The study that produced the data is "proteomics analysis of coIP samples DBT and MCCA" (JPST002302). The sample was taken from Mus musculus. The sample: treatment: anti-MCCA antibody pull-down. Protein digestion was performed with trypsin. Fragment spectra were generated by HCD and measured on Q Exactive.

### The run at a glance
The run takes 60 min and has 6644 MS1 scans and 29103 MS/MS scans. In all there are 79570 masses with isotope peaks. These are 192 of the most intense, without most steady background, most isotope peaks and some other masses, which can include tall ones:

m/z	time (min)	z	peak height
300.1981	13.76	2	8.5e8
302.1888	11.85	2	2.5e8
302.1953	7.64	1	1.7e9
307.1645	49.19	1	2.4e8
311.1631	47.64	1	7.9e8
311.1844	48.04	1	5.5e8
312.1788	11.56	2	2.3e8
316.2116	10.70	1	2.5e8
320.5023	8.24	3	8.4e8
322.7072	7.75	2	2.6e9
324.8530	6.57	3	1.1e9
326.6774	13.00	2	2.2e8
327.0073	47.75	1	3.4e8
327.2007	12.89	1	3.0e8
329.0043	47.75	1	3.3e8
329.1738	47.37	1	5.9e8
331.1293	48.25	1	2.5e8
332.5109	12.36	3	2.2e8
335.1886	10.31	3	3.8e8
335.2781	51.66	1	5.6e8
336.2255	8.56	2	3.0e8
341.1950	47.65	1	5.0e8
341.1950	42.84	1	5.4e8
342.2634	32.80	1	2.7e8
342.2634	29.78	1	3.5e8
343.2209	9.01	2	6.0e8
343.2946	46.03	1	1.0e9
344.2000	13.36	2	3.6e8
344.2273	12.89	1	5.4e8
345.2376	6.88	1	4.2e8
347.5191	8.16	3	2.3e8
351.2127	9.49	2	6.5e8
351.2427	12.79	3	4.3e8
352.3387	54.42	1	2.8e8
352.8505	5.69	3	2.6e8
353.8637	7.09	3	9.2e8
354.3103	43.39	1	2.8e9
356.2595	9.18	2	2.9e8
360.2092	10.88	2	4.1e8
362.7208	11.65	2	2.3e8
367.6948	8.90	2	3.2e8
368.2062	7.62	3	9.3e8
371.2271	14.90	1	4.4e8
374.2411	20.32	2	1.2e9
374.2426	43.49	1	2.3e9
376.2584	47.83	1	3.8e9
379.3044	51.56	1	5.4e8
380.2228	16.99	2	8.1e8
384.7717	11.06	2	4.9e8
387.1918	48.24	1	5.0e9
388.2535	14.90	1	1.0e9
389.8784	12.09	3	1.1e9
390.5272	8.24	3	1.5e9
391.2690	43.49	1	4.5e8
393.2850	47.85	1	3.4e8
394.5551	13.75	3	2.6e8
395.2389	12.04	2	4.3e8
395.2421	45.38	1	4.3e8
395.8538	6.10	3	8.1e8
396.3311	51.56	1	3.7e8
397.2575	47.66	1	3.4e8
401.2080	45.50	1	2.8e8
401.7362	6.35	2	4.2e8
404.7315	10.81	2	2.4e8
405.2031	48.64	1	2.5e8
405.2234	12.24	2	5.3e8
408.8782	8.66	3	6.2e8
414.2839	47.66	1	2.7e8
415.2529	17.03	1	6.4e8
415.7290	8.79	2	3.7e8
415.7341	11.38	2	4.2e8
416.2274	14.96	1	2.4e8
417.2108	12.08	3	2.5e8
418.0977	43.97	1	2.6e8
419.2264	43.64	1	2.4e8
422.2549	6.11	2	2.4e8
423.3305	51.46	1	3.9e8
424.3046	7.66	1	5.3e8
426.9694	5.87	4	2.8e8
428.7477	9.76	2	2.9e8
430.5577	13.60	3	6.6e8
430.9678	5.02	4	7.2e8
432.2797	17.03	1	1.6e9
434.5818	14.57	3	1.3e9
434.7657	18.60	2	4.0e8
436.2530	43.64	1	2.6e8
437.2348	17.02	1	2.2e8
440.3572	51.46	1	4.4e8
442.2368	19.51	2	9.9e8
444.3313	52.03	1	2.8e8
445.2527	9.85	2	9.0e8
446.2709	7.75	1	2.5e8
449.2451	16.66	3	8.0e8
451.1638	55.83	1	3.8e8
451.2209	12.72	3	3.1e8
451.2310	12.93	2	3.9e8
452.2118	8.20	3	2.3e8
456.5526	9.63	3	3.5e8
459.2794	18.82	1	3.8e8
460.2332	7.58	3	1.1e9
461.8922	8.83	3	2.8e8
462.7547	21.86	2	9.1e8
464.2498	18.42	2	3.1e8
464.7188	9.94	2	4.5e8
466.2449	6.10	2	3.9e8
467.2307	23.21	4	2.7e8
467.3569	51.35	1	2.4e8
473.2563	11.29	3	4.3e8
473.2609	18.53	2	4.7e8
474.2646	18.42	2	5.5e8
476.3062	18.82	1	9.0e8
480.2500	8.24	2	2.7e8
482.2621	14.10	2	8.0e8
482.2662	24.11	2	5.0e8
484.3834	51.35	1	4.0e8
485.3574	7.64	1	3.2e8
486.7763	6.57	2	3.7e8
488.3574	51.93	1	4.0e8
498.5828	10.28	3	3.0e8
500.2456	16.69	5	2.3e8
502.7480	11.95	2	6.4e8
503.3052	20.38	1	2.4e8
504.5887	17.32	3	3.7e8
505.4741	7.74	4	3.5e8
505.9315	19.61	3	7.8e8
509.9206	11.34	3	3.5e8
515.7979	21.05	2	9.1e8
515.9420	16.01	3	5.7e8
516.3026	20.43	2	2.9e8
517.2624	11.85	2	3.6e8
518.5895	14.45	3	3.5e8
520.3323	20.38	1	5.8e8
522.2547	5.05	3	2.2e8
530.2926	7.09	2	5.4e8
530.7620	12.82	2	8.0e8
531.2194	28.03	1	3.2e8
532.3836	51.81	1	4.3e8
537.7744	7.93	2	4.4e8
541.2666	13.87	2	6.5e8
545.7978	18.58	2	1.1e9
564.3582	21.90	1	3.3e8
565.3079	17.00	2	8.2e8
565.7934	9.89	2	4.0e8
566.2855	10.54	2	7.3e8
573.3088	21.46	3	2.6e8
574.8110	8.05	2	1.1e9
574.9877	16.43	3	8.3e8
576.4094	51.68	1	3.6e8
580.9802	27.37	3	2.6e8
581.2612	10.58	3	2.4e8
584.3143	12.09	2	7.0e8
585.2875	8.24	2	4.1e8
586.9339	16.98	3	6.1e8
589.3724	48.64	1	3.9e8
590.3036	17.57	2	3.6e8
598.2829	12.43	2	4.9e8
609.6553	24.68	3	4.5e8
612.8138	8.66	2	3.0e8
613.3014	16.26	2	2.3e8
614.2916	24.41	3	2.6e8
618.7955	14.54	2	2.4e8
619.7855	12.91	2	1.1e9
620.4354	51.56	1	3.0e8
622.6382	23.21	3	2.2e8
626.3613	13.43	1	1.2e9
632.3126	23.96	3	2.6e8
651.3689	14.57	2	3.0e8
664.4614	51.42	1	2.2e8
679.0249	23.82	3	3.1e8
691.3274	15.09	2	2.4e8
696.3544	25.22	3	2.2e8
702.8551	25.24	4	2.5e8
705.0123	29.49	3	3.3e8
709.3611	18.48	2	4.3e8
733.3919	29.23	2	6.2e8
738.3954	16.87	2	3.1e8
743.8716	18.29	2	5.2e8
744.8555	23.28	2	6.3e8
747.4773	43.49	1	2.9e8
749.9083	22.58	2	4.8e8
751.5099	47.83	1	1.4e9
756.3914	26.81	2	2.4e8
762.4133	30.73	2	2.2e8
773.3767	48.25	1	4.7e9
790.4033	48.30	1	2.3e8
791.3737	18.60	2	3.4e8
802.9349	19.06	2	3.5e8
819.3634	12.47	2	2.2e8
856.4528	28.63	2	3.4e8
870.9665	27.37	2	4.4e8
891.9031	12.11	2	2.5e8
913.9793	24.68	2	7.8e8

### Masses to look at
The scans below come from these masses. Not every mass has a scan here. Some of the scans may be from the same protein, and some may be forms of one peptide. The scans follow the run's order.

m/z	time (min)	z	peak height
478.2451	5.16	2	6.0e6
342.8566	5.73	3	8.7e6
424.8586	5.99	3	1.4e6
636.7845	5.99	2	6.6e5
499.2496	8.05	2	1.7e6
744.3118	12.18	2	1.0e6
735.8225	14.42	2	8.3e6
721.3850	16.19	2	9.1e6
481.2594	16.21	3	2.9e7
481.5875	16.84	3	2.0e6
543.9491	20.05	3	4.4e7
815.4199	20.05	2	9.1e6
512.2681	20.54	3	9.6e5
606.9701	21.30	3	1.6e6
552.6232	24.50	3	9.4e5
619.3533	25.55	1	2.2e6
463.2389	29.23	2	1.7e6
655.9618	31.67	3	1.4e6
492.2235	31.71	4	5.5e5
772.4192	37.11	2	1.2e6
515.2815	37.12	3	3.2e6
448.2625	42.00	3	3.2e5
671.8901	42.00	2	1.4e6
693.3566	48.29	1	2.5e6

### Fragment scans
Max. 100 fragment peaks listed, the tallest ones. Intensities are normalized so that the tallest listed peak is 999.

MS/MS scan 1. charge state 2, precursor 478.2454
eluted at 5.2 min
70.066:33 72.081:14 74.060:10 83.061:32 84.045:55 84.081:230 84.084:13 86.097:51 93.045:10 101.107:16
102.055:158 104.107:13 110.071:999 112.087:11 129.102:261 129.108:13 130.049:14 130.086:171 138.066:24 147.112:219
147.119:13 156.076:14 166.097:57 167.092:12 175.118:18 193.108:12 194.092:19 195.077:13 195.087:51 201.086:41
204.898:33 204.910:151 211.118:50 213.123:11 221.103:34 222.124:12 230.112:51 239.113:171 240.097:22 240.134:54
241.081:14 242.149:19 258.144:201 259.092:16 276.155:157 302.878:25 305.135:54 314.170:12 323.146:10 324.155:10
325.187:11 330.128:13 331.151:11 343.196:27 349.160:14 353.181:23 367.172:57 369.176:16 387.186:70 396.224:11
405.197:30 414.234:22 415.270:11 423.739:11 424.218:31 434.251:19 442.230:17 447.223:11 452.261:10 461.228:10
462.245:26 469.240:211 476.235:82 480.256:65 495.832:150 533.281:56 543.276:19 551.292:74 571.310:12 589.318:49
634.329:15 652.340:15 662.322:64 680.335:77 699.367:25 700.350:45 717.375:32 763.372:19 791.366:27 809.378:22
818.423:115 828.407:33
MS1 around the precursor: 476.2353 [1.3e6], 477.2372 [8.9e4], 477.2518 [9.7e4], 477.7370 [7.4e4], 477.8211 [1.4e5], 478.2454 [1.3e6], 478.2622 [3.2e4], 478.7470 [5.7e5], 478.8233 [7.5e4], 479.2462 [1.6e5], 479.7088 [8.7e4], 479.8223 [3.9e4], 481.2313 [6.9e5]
Match: HTQLAEEK
Match probability: 99%
What each peak is: 74.060 imm. T; 84.045 imm. E-H2O; 84.081 imm. K-NH3; 86.097 imm. L/I; 101.107 imm. K; 102.055 imm. E; 110.071 imm. H; 129.102 y1-H2O; 130.086 y1-NH3; 147.112 y1; 201.086 AE internal; 211.118 a2; 221.103 b2-H2O; 230.112 TQ internal; 239.113 b2; 241.081 EE-H2O internal; 242.149 QL internal; 258.144 y2-H2O; 259.092 EE internal; 276.155 y2; 314.170 LAE internal; 325.187 TQL-H2O internal; 330.128 AEE internal; 343.196 TQL internal; 349.160 b3-H2O; 367.172 b3; 387.186 y3-H2O; 405.197 y3; 414.234 TQLA internal; 442.230 QLAE internal; 452.261 a4; 462.245 b4-H2O; 469.240 precursor-H2O++; 476.235 y4; 480.256 b4; 533.281 b5-H2O; 551.292 b5; 571.310 y5-H2O; 589.318 y5; 652.340 a6; 662.322 b6-H2O; 680.335 b6; 699.367 y6-H2O; 700.350 y6-NH3; 717.375 y6; 791.366 b7-H2O; 809.378 b7; 818.423 y7

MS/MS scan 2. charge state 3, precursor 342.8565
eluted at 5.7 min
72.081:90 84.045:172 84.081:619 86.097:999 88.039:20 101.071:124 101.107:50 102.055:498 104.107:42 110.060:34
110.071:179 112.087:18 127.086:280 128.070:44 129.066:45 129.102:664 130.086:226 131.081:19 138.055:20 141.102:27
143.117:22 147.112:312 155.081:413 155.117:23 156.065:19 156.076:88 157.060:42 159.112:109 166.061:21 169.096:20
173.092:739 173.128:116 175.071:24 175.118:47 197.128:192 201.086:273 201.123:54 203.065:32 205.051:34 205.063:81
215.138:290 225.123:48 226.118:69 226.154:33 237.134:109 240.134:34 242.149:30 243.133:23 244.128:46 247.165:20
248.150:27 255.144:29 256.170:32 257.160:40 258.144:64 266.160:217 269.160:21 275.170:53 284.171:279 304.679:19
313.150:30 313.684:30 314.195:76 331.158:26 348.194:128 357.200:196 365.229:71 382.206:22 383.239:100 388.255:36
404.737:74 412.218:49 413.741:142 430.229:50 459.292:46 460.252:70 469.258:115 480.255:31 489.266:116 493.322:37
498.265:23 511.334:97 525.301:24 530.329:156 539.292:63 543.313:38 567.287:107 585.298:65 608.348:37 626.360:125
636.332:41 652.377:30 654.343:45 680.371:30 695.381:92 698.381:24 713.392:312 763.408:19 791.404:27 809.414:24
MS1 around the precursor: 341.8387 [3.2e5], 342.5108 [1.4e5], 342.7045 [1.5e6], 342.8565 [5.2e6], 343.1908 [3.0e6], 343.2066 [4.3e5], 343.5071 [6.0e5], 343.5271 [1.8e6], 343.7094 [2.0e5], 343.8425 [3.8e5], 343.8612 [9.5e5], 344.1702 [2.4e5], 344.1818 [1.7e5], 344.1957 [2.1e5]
Match: AELSDKVHK
Match probability: 99%
What each peak is: 72.081 imm. V; 84.045 imm. E-H2O; 84.081 imm. K-NH3; 86.097 imm. L/I; 88.039 imm. D; 101.107 imm. K; 102.055 imm. E; 110.071 imm. H; 129.102 y1-H2O; 130.086 y1-NH3; 147.112 y1; 173.092 a2; 173.128 LS-CO internal; 175.071 SD-CO internal; 201.086 b2; 201.123 LS internal; 203.065 SD internal; 215.138 EL-CO internal; 225.123 EL-H2O internal; 237.134 VH internal; 243.133 EL internal; 244.128 DK internal; 256.170 y4++; 266.160 y2-H2O; 284.171 y2; 304.679 y5-H2O++; 313.150 SDK-H2O internal; 313.684 y5++; 331.158 SDK internal; 348.194 y6-H2O++; 357.200 y6++; 365.229 y3-H2O; 383.239 y3; 404.737 y7-H2O++; 413.741 y7++; 430.229 SDKV internal; 469.258 y8-H2O++; 480.255 DKVH internal; 493.322 y4-H2O; 511.334 y4; 608.348 y5-H2O; 626.360 y5; 695.381 y6-H2O; 713.392 y6
Probably co-isolated: GPAAIQK/2 at m/z 342.70, with 155.081 b2; 226.118 b3; 275.170 y2; 388.255 y3; 459.292 y4; 530.329 y5

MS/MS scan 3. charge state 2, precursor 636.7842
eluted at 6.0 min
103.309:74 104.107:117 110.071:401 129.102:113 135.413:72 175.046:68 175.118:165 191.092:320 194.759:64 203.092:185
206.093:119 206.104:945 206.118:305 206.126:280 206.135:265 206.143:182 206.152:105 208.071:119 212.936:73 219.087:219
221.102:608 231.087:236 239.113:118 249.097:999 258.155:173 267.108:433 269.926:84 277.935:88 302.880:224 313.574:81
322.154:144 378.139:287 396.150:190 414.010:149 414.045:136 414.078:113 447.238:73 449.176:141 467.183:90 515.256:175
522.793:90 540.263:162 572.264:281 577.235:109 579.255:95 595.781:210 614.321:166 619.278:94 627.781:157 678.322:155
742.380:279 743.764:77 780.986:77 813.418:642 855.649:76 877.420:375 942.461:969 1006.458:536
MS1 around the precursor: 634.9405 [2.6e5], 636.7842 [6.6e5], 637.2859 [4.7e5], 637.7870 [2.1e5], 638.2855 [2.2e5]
Match: [Acetyl]-SHEAQVQEM[Oxidation]R
Match probability: 90%
What each peak is: 110.071 imm. H; 175.118 y1; 239.113 a2; 249.097 b2-H2O; 258.155 y2-CH4SO; 267.108 b2; 322.154 y2; 378.139 b3-H2O; 396.150 b3; 449.176 b4-H2O; 467.183 b4; 515.256 y4-CH4SO; 540.263 y9-CH4SO++; 572.264 y9++; 577.235 b5-H2O; 579.255 y4; 614.321 y5-CH4SO; 627.781 precursor-H2O++; 678.322 y5; 742.380 y6-CH4SO; 813.418 y7-CH4SO; 877.420 y7; 942.461 y8-CH4SO; 1006.458 y8

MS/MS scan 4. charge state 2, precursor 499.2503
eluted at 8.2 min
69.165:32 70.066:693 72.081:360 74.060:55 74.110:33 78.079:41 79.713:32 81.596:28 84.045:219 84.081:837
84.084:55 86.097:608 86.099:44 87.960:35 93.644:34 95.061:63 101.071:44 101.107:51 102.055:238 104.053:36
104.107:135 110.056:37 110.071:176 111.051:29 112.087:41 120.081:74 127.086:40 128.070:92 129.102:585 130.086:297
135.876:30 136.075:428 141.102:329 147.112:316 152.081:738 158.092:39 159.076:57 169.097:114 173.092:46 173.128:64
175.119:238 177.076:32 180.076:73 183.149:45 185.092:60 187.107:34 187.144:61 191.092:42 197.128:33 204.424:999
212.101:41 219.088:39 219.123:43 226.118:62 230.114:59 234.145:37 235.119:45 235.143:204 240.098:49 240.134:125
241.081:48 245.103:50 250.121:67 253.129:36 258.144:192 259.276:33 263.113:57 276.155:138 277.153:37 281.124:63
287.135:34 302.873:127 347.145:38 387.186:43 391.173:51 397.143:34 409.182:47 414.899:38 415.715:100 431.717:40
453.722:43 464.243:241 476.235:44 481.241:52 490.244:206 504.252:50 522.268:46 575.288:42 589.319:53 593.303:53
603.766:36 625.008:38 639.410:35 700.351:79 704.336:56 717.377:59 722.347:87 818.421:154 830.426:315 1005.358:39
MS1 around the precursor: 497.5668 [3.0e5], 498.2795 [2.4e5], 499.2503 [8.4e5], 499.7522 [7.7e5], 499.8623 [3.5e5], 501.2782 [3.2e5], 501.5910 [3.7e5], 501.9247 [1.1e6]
Against scan 1, this peptide measures about 42.01 Da heavier. The peaks in common include scan 1's y1, y2, y4, y5, y6 and y7. Moved by the same mass: that scan's b2 to 281.124, b3 to 409.182, b4 to 522.268, b5 to 593.303, b6 to 722.347.
Match: [Acetyl]-HTQLAEEK
Match probability: 90%
What each peak is: 74.060 imm. T; 84.045 imm. E-H2O; 84.081 imm. K-NH3; 86.097 imm. L/I; 101.071 imm. Q; 101.107 imm. K; 102.055 imm. E; 110.071 imm. H; 129.102 y1-H2O; 130.086 y1-NH3; 147.112 y1; 152.081 a1; 180.076 b1; 253.129 a2; 258.144 y2-H2O; 263.113 b2-H2O; 276.155 y2; 281.124 b2; 387.186 y3-H2O; 391.173 b3-H2O; 409.182 b3; 476.235 y4; 490.244 precursor-H2O++; 504.252 b4-H2O; 522.268 b4; 575.288 b5-H2O; 589.319 y5; 593.303 b5; 700.351 y6-NH3; 704.336 b6-H2O; 717.377 y6; 722.347 b6; 818.421 y7

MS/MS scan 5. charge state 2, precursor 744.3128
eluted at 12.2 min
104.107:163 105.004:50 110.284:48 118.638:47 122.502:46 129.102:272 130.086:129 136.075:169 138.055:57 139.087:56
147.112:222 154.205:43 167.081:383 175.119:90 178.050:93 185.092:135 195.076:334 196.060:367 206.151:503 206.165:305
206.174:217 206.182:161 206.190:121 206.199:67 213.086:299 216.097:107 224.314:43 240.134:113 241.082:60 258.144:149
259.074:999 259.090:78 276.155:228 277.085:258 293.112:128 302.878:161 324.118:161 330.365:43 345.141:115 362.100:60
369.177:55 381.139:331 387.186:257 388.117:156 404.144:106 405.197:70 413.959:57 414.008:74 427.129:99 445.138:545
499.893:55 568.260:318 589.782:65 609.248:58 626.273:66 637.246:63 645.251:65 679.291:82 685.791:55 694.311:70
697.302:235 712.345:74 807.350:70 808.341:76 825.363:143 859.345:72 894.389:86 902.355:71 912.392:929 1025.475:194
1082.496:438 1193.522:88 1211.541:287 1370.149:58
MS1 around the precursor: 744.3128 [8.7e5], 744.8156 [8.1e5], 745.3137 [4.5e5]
Match: EM[Oxidation]EGLSQQ[Deamidated]YEEK
Match probability: 95%
What each peak is: 129.102 y1-H2O; 130.086 y1-NH3; 136.075 imm. Y; 147.112 y1; 213.086 b2-CH4SO; 216.097 SQ internal; 241.082 EE-H2O internal; 258.144 y2-H2O; 259.074 b2-H2O; 259.090 EE internal; 276.155 y2; 277.085 b2; 293.112 Q[Deamidated]Y internal; 345.141 SQQ[Deamidated] internal; 387.186 y3-H2O; 388.117 b3-H2O; 405.197 y3; 445.138 b4-H2O; 568.260 y4; 645.251 b6-H2O; 679.291 y5-H2O; 697.302 y5; 807.350 y6-H2O; 808.341 y6-NH3; 825.363 y6; 894.389 y7-H2O; 902.355 b8-H2O; 912.392 y7; 1025.475 y8; 1082.496 y9; 1193.522 y10-H2O; 1211.541 y10

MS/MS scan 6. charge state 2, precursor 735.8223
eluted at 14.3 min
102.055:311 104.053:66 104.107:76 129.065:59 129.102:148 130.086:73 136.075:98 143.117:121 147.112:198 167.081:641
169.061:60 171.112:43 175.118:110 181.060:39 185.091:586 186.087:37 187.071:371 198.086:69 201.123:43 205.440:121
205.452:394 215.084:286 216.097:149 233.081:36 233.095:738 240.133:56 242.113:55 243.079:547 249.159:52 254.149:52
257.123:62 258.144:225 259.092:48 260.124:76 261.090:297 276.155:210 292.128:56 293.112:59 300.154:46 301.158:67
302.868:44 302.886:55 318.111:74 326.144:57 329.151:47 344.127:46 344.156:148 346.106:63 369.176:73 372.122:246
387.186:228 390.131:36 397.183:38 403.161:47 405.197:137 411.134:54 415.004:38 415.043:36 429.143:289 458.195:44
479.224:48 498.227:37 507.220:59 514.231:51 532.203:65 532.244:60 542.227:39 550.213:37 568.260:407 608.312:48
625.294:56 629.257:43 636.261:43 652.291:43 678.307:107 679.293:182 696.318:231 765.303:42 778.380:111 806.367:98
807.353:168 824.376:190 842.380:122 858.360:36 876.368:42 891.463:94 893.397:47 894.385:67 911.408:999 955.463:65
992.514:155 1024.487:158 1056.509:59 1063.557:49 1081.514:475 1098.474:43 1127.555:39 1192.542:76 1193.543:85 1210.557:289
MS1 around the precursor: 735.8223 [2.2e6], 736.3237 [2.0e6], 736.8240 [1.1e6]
Relative to scan 5, this peptide measures about 16.98 Da lighter. Recurring here: that scan's y1, y2, y3 and y4.
Match: EMEGLSQQYEEK
Match probability: 99%
What each peak is: 102.055 a1; 104.053 imm. M; 129.102 y1-H2O; 130.086 y1-NH3; 136.075 imm. Y; 143.117 GL-CO internal; 147.112 y1; 169.061 EG-H2O internal; 171.112 GL internal; 187.071 EG internal; 198.086 SQ-H2O internal; 201.123 LS internal; 216.097 SQ internal; 233.095 a2; 243.079 b2-H2O; 257.123 QQ internal; 258.144 y2-H2O; 259.092 EE internal; 261.090 b2; 276.155 y2; 292.128 QY internal; 293.112 YE internal; 300.154 EGL internal; 318.111 MEG internal; 326.144 SQQ-H2O internal; 344.156 SQQ internal; 372.122 b3-H2O; 387.186 y3-H2O; 390.131 b3; 405.197 y3; 429.143 b4-H2O; 507.220 SQQY internal; 542.227 b5-H2O; 550.213 QYEE internal; 568.260 y4; 629.257 b6-H2O; 678.307 y5-H2O; 679.293 y5-NH3; 696.318 y5; 806.367 y6-H2O; 807.353 y6-NH3; 824.376 y6; 893.397 y7-H2O; 894.385 y7-NH3; 911.408 y7; 1024.487 y8; 1081.514 y9; 1192.542 y10-H2O; 1193.543 y10-H2O M+1; 1210.557 y10

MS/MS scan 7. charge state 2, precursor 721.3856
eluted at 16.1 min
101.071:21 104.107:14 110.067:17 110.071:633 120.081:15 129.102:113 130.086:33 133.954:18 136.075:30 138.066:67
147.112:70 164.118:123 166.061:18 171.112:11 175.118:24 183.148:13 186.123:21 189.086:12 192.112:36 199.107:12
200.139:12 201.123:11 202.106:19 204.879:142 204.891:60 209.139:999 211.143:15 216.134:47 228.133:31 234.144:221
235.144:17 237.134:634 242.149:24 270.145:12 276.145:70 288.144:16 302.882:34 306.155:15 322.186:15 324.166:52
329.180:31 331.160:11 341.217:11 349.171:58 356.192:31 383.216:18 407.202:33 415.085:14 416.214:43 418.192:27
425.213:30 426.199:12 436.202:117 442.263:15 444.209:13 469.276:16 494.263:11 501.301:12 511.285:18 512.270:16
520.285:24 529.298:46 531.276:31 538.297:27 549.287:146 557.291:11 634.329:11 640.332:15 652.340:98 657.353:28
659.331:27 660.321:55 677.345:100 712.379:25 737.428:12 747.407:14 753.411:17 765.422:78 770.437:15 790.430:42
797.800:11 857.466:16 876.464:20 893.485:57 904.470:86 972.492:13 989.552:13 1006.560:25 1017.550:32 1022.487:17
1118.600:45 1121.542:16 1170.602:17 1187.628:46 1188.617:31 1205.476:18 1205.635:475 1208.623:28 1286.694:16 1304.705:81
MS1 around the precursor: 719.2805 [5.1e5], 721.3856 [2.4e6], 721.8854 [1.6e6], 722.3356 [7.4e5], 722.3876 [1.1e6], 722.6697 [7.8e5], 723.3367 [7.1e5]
Match: HVSTLNIQLSDSK
Match probability: 99%
What each peak is: 101.071 imm. Q; 110.071 imm. H; 129.102 y1-H2O; 130.086 y1-NH3; 147.112 y1; 189.086 ST internal; 200.139 LN-CO internal; 201.123 LS internal; 209.139 a2; 216.134 y2-H2O; 228.133 LN internal; 234.144 y2; 237.134 b2; 242.149 IQ internal; 306.155 b3-H2O; 324.166 b3; 329.180 TLN internal; 331.160 y3-H2O; 341.217 LNI internal; 349.171 y3; 356.192 NIQ internal; 383.216 b7++; 407.202 b4-H2O; 416.214 STLN internal; 418.192 y4-H2O; 425.213 b4; 436.202 y4; 442.263 TLNI internal; 444.209 QLSD internal; 469.276 LNIQ internal; 520.285 b5-H2O; 531.276 y5-H2O; 538.297 b5; 549.287 y5; 634.329 b6-H2O; 652.340 b6; 659.331 y6-H2O; 660.321 y6-NH3; 677.345 y6; 712.379 precursor-H2O++; 737.428 a7; 747.407 b7-H2O; 765.422 b7; 790.430 y7; 893.485 b8; 904.470 y8; 1006.560 b9; 1017.550 y9; 1118.600 y10; 1187.628 y11-H2O; 1188.617 y11-NH3; 1205.635 y11; 1208.623 b11; 1286.694 y12-H2O; 1304.705 y12

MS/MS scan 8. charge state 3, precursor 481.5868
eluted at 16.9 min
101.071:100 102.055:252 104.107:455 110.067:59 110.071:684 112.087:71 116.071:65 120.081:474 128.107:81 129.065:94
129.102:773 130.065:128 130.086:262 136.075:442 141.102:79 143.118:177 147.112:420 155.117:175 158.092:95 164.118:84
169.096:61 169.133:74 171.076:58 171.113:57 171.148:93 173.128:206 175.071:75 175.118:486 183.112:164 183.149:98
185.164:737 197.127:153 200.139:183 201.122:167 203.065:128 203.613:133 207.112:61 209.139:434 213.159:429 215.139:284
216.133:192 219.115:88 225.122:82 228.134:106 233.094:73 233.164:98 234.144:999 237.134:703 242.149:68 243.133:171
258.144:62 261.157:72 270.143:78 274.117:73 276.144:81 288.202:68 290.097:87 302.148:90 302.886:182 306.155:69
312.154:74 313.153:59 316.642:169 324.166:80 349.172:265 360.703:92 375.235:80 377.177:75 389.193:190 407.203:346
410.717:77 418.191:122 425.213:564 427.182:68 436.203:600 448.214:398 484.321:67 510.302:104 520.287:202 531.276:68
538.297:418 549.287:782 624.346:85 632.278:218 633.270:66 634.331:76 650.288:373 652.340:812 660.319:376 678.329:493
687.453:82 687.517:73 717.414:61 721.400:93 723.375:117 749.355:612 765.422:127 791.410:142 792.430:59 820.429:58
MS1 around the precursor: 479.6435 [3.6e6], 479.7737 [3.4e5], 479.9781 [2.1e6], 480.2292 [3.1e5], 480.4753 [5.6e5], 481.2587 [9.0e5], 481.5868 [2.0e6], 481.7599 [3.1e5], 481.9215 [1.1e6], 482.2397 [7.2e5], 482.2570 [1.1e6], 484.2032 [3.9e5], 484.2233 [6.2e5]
Compared with scan 7, this peptide measures about 0.98 Da heavier. The peaks in common include that scan's b5, b6, b7, y1, y2, y3, y4 and y5. Shifted by that mass: that scan's y6 to 678.329, y7 to 791.410.
Match: HVSTLNIQ[Deamidated]LSDSK
Match probability: 99%
What each peak is: 110.067 b2-H2O++; 110.071 imm. H; 129.102 y1-H2O; 130.086 y1-NH3; 147.112 y1; 173.128 LS-CO internal; 175.071 SD-CO internal; 183.112 LS-H2O internal; 197.127 TL-H2O internal; 200.139 LN-CO internal; 201.122 LS internal; 203.065 SD internal; 209.139 a2; 215.139 TL internal; 216.133 y2-H2O; 228.134 LN internal; 234.144 y2; 237.134 b2; 243.133 IQ[Deamidated] internal; 290.097 SDS internal; 306.155 b3-H2O; 324.166 b3; 349.172 y3; 407.203 b4-H2O; 418.191 y4-H2O; 425.213 b4; 436.203 y4; 510.302 a5; 520.287 b5-H2O; 531.276 y5-H2O; 538.297 b5; 549.287 y5; 624.346 a6; 634.331 b6-H2O; 652.340 b6; 660.319 y6-H2O; 678.329 y6; 765.422 b7; 791.410 y7

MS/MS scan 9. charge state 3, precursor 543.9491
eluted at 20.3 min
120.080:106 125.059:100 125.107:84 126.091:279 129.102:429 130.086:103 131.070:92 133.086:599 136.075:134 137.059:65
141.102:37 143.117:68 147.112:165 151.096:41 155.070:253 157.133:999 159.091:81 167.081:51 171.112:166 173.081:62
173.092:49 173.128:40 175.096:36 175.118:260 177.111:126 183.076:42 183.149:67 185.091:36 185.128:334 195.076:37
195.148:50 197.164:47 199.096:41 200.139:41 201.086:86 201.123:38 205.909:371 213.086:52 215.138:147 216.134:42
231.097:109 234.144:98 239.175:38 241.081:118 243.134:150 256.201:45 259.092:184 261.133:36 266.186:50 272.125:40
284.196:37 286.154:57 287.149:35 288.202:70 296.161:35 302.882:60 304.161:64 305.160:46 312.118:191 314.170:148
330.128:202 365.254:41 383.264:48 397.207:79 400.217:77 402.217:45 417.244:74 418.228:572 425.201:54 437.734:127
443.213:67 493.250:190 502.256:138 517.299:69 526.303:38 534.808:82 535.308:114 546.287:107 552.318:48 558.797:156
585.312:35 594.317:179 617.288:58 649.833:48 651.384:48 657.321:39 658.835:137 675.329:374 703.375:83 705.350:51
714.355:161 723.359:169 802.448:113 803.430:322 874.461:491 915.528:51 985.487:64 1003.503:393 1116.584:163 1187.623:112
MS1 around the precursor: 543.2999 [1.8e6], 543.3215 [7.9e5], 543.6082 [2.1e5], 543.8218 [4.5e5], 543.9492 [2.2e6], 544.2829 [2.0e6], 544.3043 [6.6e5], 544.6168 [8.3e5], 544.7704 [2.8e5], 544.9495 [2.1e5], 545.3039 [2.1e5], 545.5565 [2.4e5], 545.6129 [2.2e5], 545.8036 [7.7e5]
Match: ALEEALEAKEELER
Match probability: 99%
What each peak is: 157.133 a2; 173.092 EA-CO internal; 175.118 y1; 183.076 EA-H2O internal; 185.128 b2; 200.139 AK internal; 201.086 EA internal; 215.138 LE-CO internal; 231.097 EE-CO internal; 241.081 EE-H2O internal; 243.134 LE internal; 259.092 EE internal; 286.154 y2-H2O; 296.161 b3-H2O; 304.161 y2; 312.118 EEA-H2O internal; 314.170 b3; 330.128 EEA internal; 400.217 y3-NH3; 402.217 y6++; 417.244 y3; 425.201 b4-H2O; 437.734 y7++; 443.213 b4; 493.250 y8-H2O++; 502.256 y8++; 546.287 y4; 558.797 y9++; 585.312 y10-H2O++; 594.317 y10++; 649.833 y11-H2O++; 657.321 y5-H2O; 658.835 y11++; 675.329 y5; 714.355 y12-H2O++; 723.359 y12++; 803.430 y6; 874.461 y7; 985.487 y8-H2O; 1003.503 y8; 1116.584 y9; 1187.623 y10

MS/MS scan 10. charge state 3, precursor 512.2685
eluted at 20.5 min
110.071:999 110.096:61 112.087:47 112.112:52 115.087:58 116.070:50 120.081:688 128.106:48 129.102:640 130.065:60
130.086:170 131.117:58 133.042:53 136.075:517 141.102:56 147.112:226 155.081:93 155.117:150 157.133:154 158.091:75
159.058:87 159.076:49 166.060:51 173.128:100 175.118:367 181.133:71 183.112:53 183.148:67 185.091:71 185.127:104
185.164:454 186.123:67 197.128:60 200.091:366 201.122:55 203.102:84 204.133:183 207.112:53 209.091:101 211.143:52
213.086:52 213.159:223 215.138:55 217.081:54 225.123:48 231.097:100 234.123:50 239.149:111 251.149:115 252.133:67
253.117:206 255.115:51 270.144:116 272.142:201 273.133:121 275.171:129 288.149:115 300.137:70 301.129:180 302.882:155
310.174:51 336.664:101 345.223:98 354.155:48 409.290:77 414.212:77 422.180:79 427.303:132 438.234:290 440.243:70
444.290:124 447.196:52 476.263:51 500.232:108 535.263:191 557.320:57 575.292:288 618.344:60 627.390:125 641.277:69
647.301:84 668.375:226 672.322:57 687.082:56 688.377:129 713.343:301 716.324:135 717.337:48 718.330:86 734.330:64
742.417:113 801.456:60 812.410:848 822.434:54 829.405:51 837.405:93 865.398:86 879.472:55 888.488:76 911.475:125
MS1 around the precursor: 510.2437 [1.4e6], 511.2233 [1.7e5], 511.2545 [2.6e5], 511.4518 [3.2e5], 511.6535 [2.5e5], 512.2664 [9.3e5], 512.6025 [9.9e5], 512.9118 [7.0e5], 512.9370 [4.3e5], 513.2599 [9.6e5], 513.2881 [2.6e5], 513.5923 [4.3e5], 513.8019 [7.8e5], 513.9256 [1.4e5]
Match: [Delta:H(2)C(2)]-DKTEFSIIHYAGK
Match probability: 70%
What each peak is: 110.071 imm. H; 120.081 imm. F; 129.102 y1-H2O; 130.086 y1-NH3; 136.075 imm. Y; 147.112 y1; 186.123 y2-H2O; 204.133 y2; 252.133 b2-H2O; 253.117 b2-NH3; 270.144 b2; 275.171 y3; 288.149 y5++; 414.212 IHY internal; 438.234 y4; 500.232 b4; 575.292 y5; 647.301 b5; 688.377 y6; 716.324 b6-H2O; 734.330 b6; 801.456 y7; 829.405 b7-H2O; 888.488 y8

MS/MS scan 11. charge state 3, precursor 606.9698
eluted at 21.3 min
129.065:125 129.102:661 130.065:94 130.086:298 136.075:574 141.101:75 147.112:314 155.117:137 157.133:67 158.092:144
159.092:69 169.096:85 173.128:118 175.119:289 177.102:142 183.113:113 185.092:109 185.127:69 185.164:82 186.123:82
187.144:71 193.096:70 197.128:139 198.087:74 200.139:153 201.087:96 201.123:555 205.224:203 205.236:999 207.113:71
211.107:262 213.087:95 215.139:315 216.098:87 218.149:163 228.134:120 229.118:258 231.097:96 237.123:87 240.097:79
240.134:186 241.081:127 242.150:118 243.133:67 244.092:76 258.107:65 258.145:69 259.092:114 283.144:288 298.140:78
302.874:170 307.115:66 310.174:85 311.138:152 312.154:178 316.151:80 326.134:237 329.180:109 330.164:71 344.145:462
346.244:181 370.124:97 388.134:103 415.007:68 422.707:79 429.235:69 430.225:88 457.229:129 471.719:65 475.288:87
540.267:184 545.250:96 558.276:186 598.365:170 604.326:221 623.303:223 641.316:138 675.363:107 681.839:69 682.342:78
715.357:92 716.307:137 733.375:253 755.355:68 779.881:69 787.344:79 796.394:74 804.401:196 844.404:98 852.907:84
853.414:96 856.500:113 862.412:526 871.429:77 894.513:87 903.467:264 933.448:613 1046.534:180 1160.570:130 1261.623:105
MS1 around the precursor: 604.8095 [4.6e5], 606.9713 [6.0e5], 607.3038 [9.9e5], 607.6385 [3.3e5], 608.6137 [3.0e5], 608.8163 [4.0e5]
Match: [Acetyl]-VSDLTTNLAEEEEKAK
Match probability: 90%
What each peak is: 129.102 y1-H2O; 130.086 y1-NH3; 147.112 y1; 200.139 y2-H2O; 201.123 a2; 211.107 b2-H2O; 218.149 y2; 229.118 b2; 312.154 DLT-H2O internal; 316.151 a3; 326.134 b3-H2O; 329.180 TNL internal; 330.164 DLT internal; 344.145 b3; 346.244 y3; 370.124 EEE-H2O internal; 388.134 EEE internal; 422.707 y7-H2O++; 429.235 a4; 457.229 b4; 475.288 y4; 540.267 b5-H2O; 558.276 b5; 604.326 y5; 641.316 b6-H2O; 681.839 y12++; 682.342 y12++ M+1; 715.357 y6-H2O; 733.375 y6; 755.355 b7-H2O; 844.404 y7-H2O; 862.412 y7; 933.448 y8; 1046.534 y9; 1160.570 y10; 1261.623 y11

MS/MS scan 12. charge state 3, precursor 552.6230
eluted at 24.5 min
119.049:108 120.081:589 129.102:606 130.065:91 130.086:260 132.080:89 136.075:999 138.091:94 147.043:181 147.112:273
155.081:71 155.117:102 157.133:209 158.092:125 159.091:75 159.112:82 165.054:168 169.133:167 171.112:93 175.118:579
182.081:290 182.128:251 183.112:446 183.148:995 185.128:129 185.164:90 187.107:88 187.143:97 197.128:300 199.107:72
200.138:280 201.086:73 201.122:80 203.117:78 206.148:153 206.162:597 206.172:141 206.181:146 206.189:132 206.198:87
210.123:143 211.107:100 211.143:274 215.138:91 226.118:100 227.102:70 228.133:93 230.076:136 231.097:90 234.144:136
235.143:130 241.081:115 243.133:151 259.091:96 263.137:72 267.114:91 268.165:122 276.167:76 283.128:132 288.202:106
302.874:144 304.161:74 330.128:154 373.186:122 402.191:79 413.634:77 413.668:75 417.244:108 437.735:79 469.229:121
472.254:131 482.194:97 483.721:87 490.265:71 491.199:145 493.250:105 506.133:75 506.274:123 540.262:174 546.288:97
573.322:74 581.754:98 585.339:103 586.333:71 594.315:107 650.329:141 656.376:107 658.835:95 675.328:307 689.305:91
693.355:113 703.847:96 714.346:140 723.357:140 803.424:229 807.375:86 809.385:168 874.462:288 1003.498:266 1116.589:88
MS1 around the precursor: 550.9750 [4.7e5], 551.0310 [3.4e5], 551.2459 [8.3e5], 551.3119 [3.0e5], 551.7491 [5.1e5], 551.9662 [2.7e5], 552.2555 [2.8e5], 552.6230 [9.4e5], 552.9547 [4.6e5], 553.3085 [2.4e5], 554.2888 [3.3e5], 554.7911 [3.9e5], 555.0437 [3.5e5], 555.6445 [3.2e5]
Against scan 9, the neutral mass is about 26.02 Da heavier. Recurring here: scan 9's y6, y7, y7++, y8, y9, y10++, y11++ and y12++. Shifted by that mass: that scan's b2 to 211.143, b4 to 469.229.
Match: [Delta:H(2)C(2)]-ALEEALEAKEELER
Match probability: 85%
What each peak is: 158.092 y1-NH3; 175.118 y1; 183.148 a2; 211.143 b2; 304.161 y2; 330.128 EEA internal; 417.244 y3; 437.735 y7++; 469.229 b4; 493.250 y8-H2O++; 540.262 b5; 546.288 y4; 594.315 y10++; 650.329 y11-NH3++; 658.835 y11++; 675.328 y5; 714.346 y12-H2O++; 723.357 y12++; 803.424 y6; 874.462 y7; 1003.498 y8; 1116.589 y9

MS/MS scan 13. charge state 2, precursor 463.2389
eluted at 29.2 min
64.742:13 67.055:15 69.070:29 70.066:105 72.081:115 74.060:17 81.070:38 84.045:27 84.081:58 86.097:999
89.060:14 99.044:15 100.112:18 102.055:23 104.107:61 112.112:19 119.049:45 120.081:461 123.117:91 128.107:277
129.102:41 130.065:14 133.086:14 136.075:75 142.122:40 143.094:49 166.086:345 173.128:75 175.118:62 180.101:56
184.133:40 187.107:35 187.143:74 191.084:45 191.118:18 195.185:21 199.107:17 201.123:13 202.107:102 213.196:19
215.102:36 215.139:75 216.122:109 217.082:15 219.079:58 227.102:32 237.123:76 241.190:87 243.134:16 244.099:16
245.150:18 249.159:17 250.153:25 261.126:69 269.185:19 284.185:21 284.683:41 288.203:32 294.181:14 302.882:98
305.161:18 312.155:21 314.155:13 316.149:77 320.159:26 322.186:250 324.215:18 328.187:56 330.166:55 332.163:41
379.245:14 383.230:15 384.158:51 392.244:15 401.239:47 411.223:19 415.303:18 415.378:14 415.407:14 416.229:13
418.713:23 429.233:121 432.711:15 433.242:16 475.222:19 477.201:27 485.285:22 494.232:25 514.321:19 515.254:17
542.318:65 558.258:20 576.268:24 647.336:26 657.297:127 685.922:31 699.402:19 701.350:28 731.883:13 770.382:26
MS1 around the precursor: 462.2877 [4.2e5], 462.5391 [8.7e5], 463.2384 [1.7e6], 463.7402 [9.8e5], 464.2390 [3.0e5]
Match: ITDVIM[Oxidation]AF
Match probability: 99%
What each peak is: 72.081 imm. V; 74.060 imm. T; 86.097 imm. L/I; 120.081 imm. F; 166.086 y1; 187.107 DV-CO internal; 187.143 a2; 191.084 M[Oxidation]A-CO internal; 215.102 DV internal; 215.139 b2; 217.082 TD internal; 219.079 M[Oxidation]A internal; 237.123 y2; 261.126 IM[Oxidation] internal; 312.155 b3-H2O; 316.149 TDV internal; 320.159 y3-CH4SO; 328.187 DVI internal; 330.166 b3; 332.163 IM[Oxidation]A internal; 384.158 y3; 401.239 a4; 411.223 b4-H2O; 429.233 b4; 433.242 y4-CH4SO; 475.222 DVIM[Oxidation] internal; 514.321 a5; 542.318 b5; 647.336 y6-CH4SO

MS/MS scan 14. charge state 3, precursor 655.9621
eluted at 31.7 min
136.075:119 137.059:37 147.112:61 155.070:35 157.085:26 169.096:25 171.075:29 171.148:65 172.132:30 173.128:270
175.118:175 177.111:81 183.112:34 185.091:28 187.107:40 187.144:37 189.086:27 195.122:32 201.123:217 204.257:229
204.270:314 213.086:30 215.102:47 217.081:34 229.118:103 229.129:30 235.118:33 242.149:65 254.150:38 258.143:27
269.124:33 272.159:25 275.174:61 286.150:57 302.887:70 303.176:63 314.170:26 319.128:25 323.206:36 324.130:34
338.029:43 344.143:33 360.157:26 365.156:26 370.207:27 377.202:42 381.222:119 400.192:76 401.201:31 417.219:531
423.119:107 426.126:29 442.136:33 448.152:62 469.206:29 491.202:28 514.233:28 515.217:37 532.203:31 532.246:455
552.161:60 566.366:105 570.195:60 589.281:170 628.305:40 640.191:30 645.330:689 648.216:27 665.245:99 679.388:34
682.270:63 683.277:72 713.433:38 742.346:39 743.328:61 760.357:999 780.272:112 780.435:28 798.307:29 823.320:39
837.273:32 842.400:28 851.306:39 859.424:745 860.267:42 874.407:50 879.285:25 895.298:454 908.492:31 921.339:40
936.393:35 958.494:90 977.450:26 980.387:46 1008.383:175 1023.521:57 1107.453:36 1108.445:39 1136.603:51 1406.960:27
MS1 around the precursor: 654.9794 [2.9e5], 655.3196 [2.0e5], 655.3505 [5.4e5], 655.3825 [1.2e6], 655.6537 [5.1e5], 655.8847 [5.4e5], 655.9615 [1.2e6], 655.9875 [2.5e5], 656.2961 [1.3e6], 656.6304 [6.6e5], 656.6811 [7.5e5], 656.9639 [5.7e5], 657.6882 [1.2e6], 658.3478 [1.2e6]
Match: LQQELDDLVVDLDNQR with an iron(III) ion in place of three protons (+52.911 Da); the site is not settled
Match probability: 90%
What each peak is: 175.118 y1; 187.107 VD-CO internal; 201.123 LD-CO internal; 215.102 VD internal; 229.118 LD internal; 242.149 b2; 286.150 y2-NH3; 303.176 y2; 314.170 VVD internal; 344.143 LDD internal; 370.207 b3; 400.192 y3-NH3; 417.219 y3; 514.233 y4-H2O; 515.217 y4-NH3; 532.246 y4; 552.161 b4; 628.305 y5-NH3; 645.330 y5; 648.216 b5-NH3; 665.245 b5; 742.346 y6-H2O; 743.328 y6-NH3; 760.357 y6; 780.272 b6; 842.400 y7-NH3; 859.424 y7; 895.298 b7; 958.494 y8; 980.387 a8; 1008.383 b8; 1107.453 b9

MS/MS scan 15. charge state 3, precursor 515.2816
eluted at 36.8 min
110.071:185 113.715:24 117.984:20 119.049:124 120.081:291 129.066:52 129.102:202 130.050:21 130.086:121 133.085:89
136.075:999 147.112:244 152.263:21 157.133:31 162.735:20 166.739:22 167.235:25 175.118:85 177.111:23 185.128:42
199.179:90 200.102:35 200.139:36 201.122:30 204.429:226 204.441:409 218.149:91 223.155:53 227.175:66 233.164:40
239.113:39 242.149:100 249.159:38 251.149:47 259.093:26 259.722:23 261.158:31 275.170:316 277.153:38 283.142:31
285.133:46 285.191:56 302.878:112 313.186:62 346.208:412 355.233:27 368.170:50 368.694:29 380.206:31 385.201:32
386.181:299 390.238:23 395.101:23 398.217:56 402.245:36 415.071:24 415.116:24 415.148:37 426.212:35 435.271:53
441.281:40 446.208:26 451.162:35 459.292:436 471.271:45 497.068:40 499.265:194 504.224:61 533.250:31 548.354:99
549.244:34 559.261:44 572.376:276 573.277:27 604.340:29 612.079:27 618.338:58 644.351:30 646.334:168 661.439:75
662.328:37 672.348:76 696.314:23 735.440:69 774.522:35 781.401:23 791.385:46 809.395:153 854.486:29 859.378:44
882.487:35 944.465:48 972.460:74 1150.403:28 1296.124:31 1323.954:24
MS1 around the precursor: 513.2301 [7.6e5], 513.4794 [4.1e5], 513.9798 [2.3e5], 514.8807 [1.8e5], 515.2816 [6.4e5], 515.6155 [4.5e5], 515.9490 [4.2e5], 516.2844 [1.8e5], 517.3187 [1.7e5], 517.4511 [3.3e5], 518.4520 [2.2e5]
Match: TFHIFYYLLAGAK
Match probability: 99%
What each peak is: 110.071 imm. H; 120.081 imm. F; 129.066 AG internal; 129.102 y1-H2O; 130.086 y1-NH3; 136.075 imm. Y; 147.112 y1; 157.133 LA-CO internal; 185.128 LA internal; 199.179 LL-CO internal; 200.102 AGA internal; 200.139 y2-H2O; 201.122 y2-NH3; 218.149 y2; 223.155 HI-CO internal; 227.175 LL internal; 233.164 IF-CO internal; 242.149 LAG internal; 249.159 YL-CO internal; 251.149 HI internal; 261.158 IF internal; 275.170 y3; 277.153 YL internal; 285.133 FH internal; 313.186 LAGA internal; 346.208 y4; 355.233 LLAG internal; 368.170 b3-H2O; 386.181 b3; 390.238 YLL internal; 398.217 FHI internal; 459.292 y5; 471.271 a4; 499.265 b4; 572.376 y6; 618.338 a5; 646.334 b5; 735.440 y7; 781.401 a6; 791.385 b6-H2O; 809.395 b6; 944.465 a7; 972.460 b7

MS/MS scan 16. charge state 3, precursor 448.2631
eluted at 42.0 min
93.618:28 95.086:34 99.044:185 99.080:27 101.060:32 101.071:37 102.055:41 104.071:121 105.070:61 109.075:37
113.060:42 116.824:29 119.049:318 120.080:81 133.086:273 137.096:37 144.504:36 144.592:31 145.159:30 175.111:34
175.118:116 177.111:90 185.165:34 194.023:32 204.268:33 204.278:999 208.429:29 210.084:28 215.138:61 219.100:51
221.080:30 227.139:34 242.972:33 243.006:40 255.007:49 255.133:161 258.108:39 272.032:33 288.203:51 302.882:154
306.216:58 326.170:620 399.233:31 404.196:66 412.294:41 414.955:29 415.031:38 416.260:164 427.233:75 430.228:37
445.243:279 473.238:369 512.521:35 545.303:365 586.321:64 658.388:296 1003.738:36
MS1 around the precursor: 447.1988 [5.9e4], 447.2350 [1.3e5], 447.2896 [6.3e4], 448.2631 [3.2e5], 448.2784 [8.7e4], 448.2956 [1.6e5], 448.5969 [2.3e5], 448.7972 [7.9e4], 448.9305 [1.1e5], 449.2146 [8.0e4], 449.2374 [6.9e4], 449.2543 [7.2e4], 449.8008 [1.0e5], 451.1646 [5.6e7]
Match: [Delta:H(2)C(2)]-LDAFLVLEQLR
Match probability: 90%
What each peak is: 101.071 imm. Q; 102.055 imm. E; 120.080 imm. F; 175.118 y1; 227.139 a2; 255.133 b2; 288.203 y2; 326.170 b3; 399.233 y3-NH3; 416.260 y3; 445.243 a4; 473.238 b4; 545.303 y4; 586.321 b5; 658.388 y5

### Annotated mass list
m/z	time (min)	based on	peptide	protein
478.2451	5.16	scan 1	HTQLAEEK	Myh11
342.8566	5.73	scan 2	AELSDKVHK	Myh11
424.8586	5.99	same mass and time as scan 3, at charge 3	[Acetyl]-SHEAQVQEM[Oxidation]R	Myh11
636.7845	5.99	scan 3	[Acetyl]-SHEAQVQEM[Oxidation]R	Myh11
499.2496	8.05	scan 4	[Acetyl]-HTQLAEEK	Myh11
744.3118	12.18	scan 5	EM[Oxidation]EGLSQQ[Deamidated]YEEK	Myh11
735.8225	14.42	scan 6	EMEGLSQQYEEK	Myh11
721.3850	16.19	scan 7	HVSTLNIQLSDSK	Myh11
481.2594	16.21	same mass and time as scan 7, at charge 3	HVSTLNIQLSDSK	Myh11
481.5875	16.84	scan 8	HVSTLNIQ[Deamidated]LSDSK	Myh11
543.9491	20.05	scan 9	ALEEALEAKEELER	Myh11
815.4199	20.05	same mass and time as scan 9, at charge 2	ALEEALEAKEELER	Myh11
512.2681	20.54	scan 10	[Delta:H(2)C(2)]-DKTEFSIIHYAGK (uncertain)	Myh11, if the peptide is right
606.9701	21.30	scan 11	[Acetyl]-VSDLTTNLAEEEEKAK	Myh11
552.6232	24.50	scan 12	[Delta:H(2)C(2)]-ALEEALEAKEELER	Myh11
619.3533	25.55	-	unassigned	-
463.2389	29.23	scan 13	ITDVIM[Oxidation]AF	Myh11
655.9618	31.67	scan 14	LQQELDDLVVDLDNQR with an iron(III) ion in place of three protons (+52.911 Da); the site is not settled	Myh11
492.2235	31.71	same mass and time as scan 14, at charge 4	LQQELDDLVVDLDNQR with an iron(III) ion in place of three protons (+52.911 Da); the site is not settled	Myh11
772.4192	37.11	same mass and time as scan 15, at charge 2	TFHIFYYLLAGAK	Myh11
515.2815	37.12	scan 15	TFHIFYYLLAGAK	Myh11
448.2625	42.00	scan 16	[Delta:H(2)C(2)]-LDAFLVLEQLR	Myh11
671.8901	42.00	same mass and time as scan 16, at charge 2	[Delta:H(2)C(2)]-LDAFLVLEQLR	Myh11
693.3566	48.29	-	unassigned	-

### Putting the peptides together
- Scans 1, 2, 3, 4, 5, 6, 7, 8, 9, 11, 12, 13, 14, 15 and 16: 11 peptides of Myosin-11 (Myh11, O08638). These scans cover residues 280-292, 690-700, 786-793, 882-889, 1008-1023, 1189-1198, 1276-1284, 1365-1377, 1400-1411, 1425-1440 and 1491-1504 of its 1972 residues. Scan 10 may belong here too.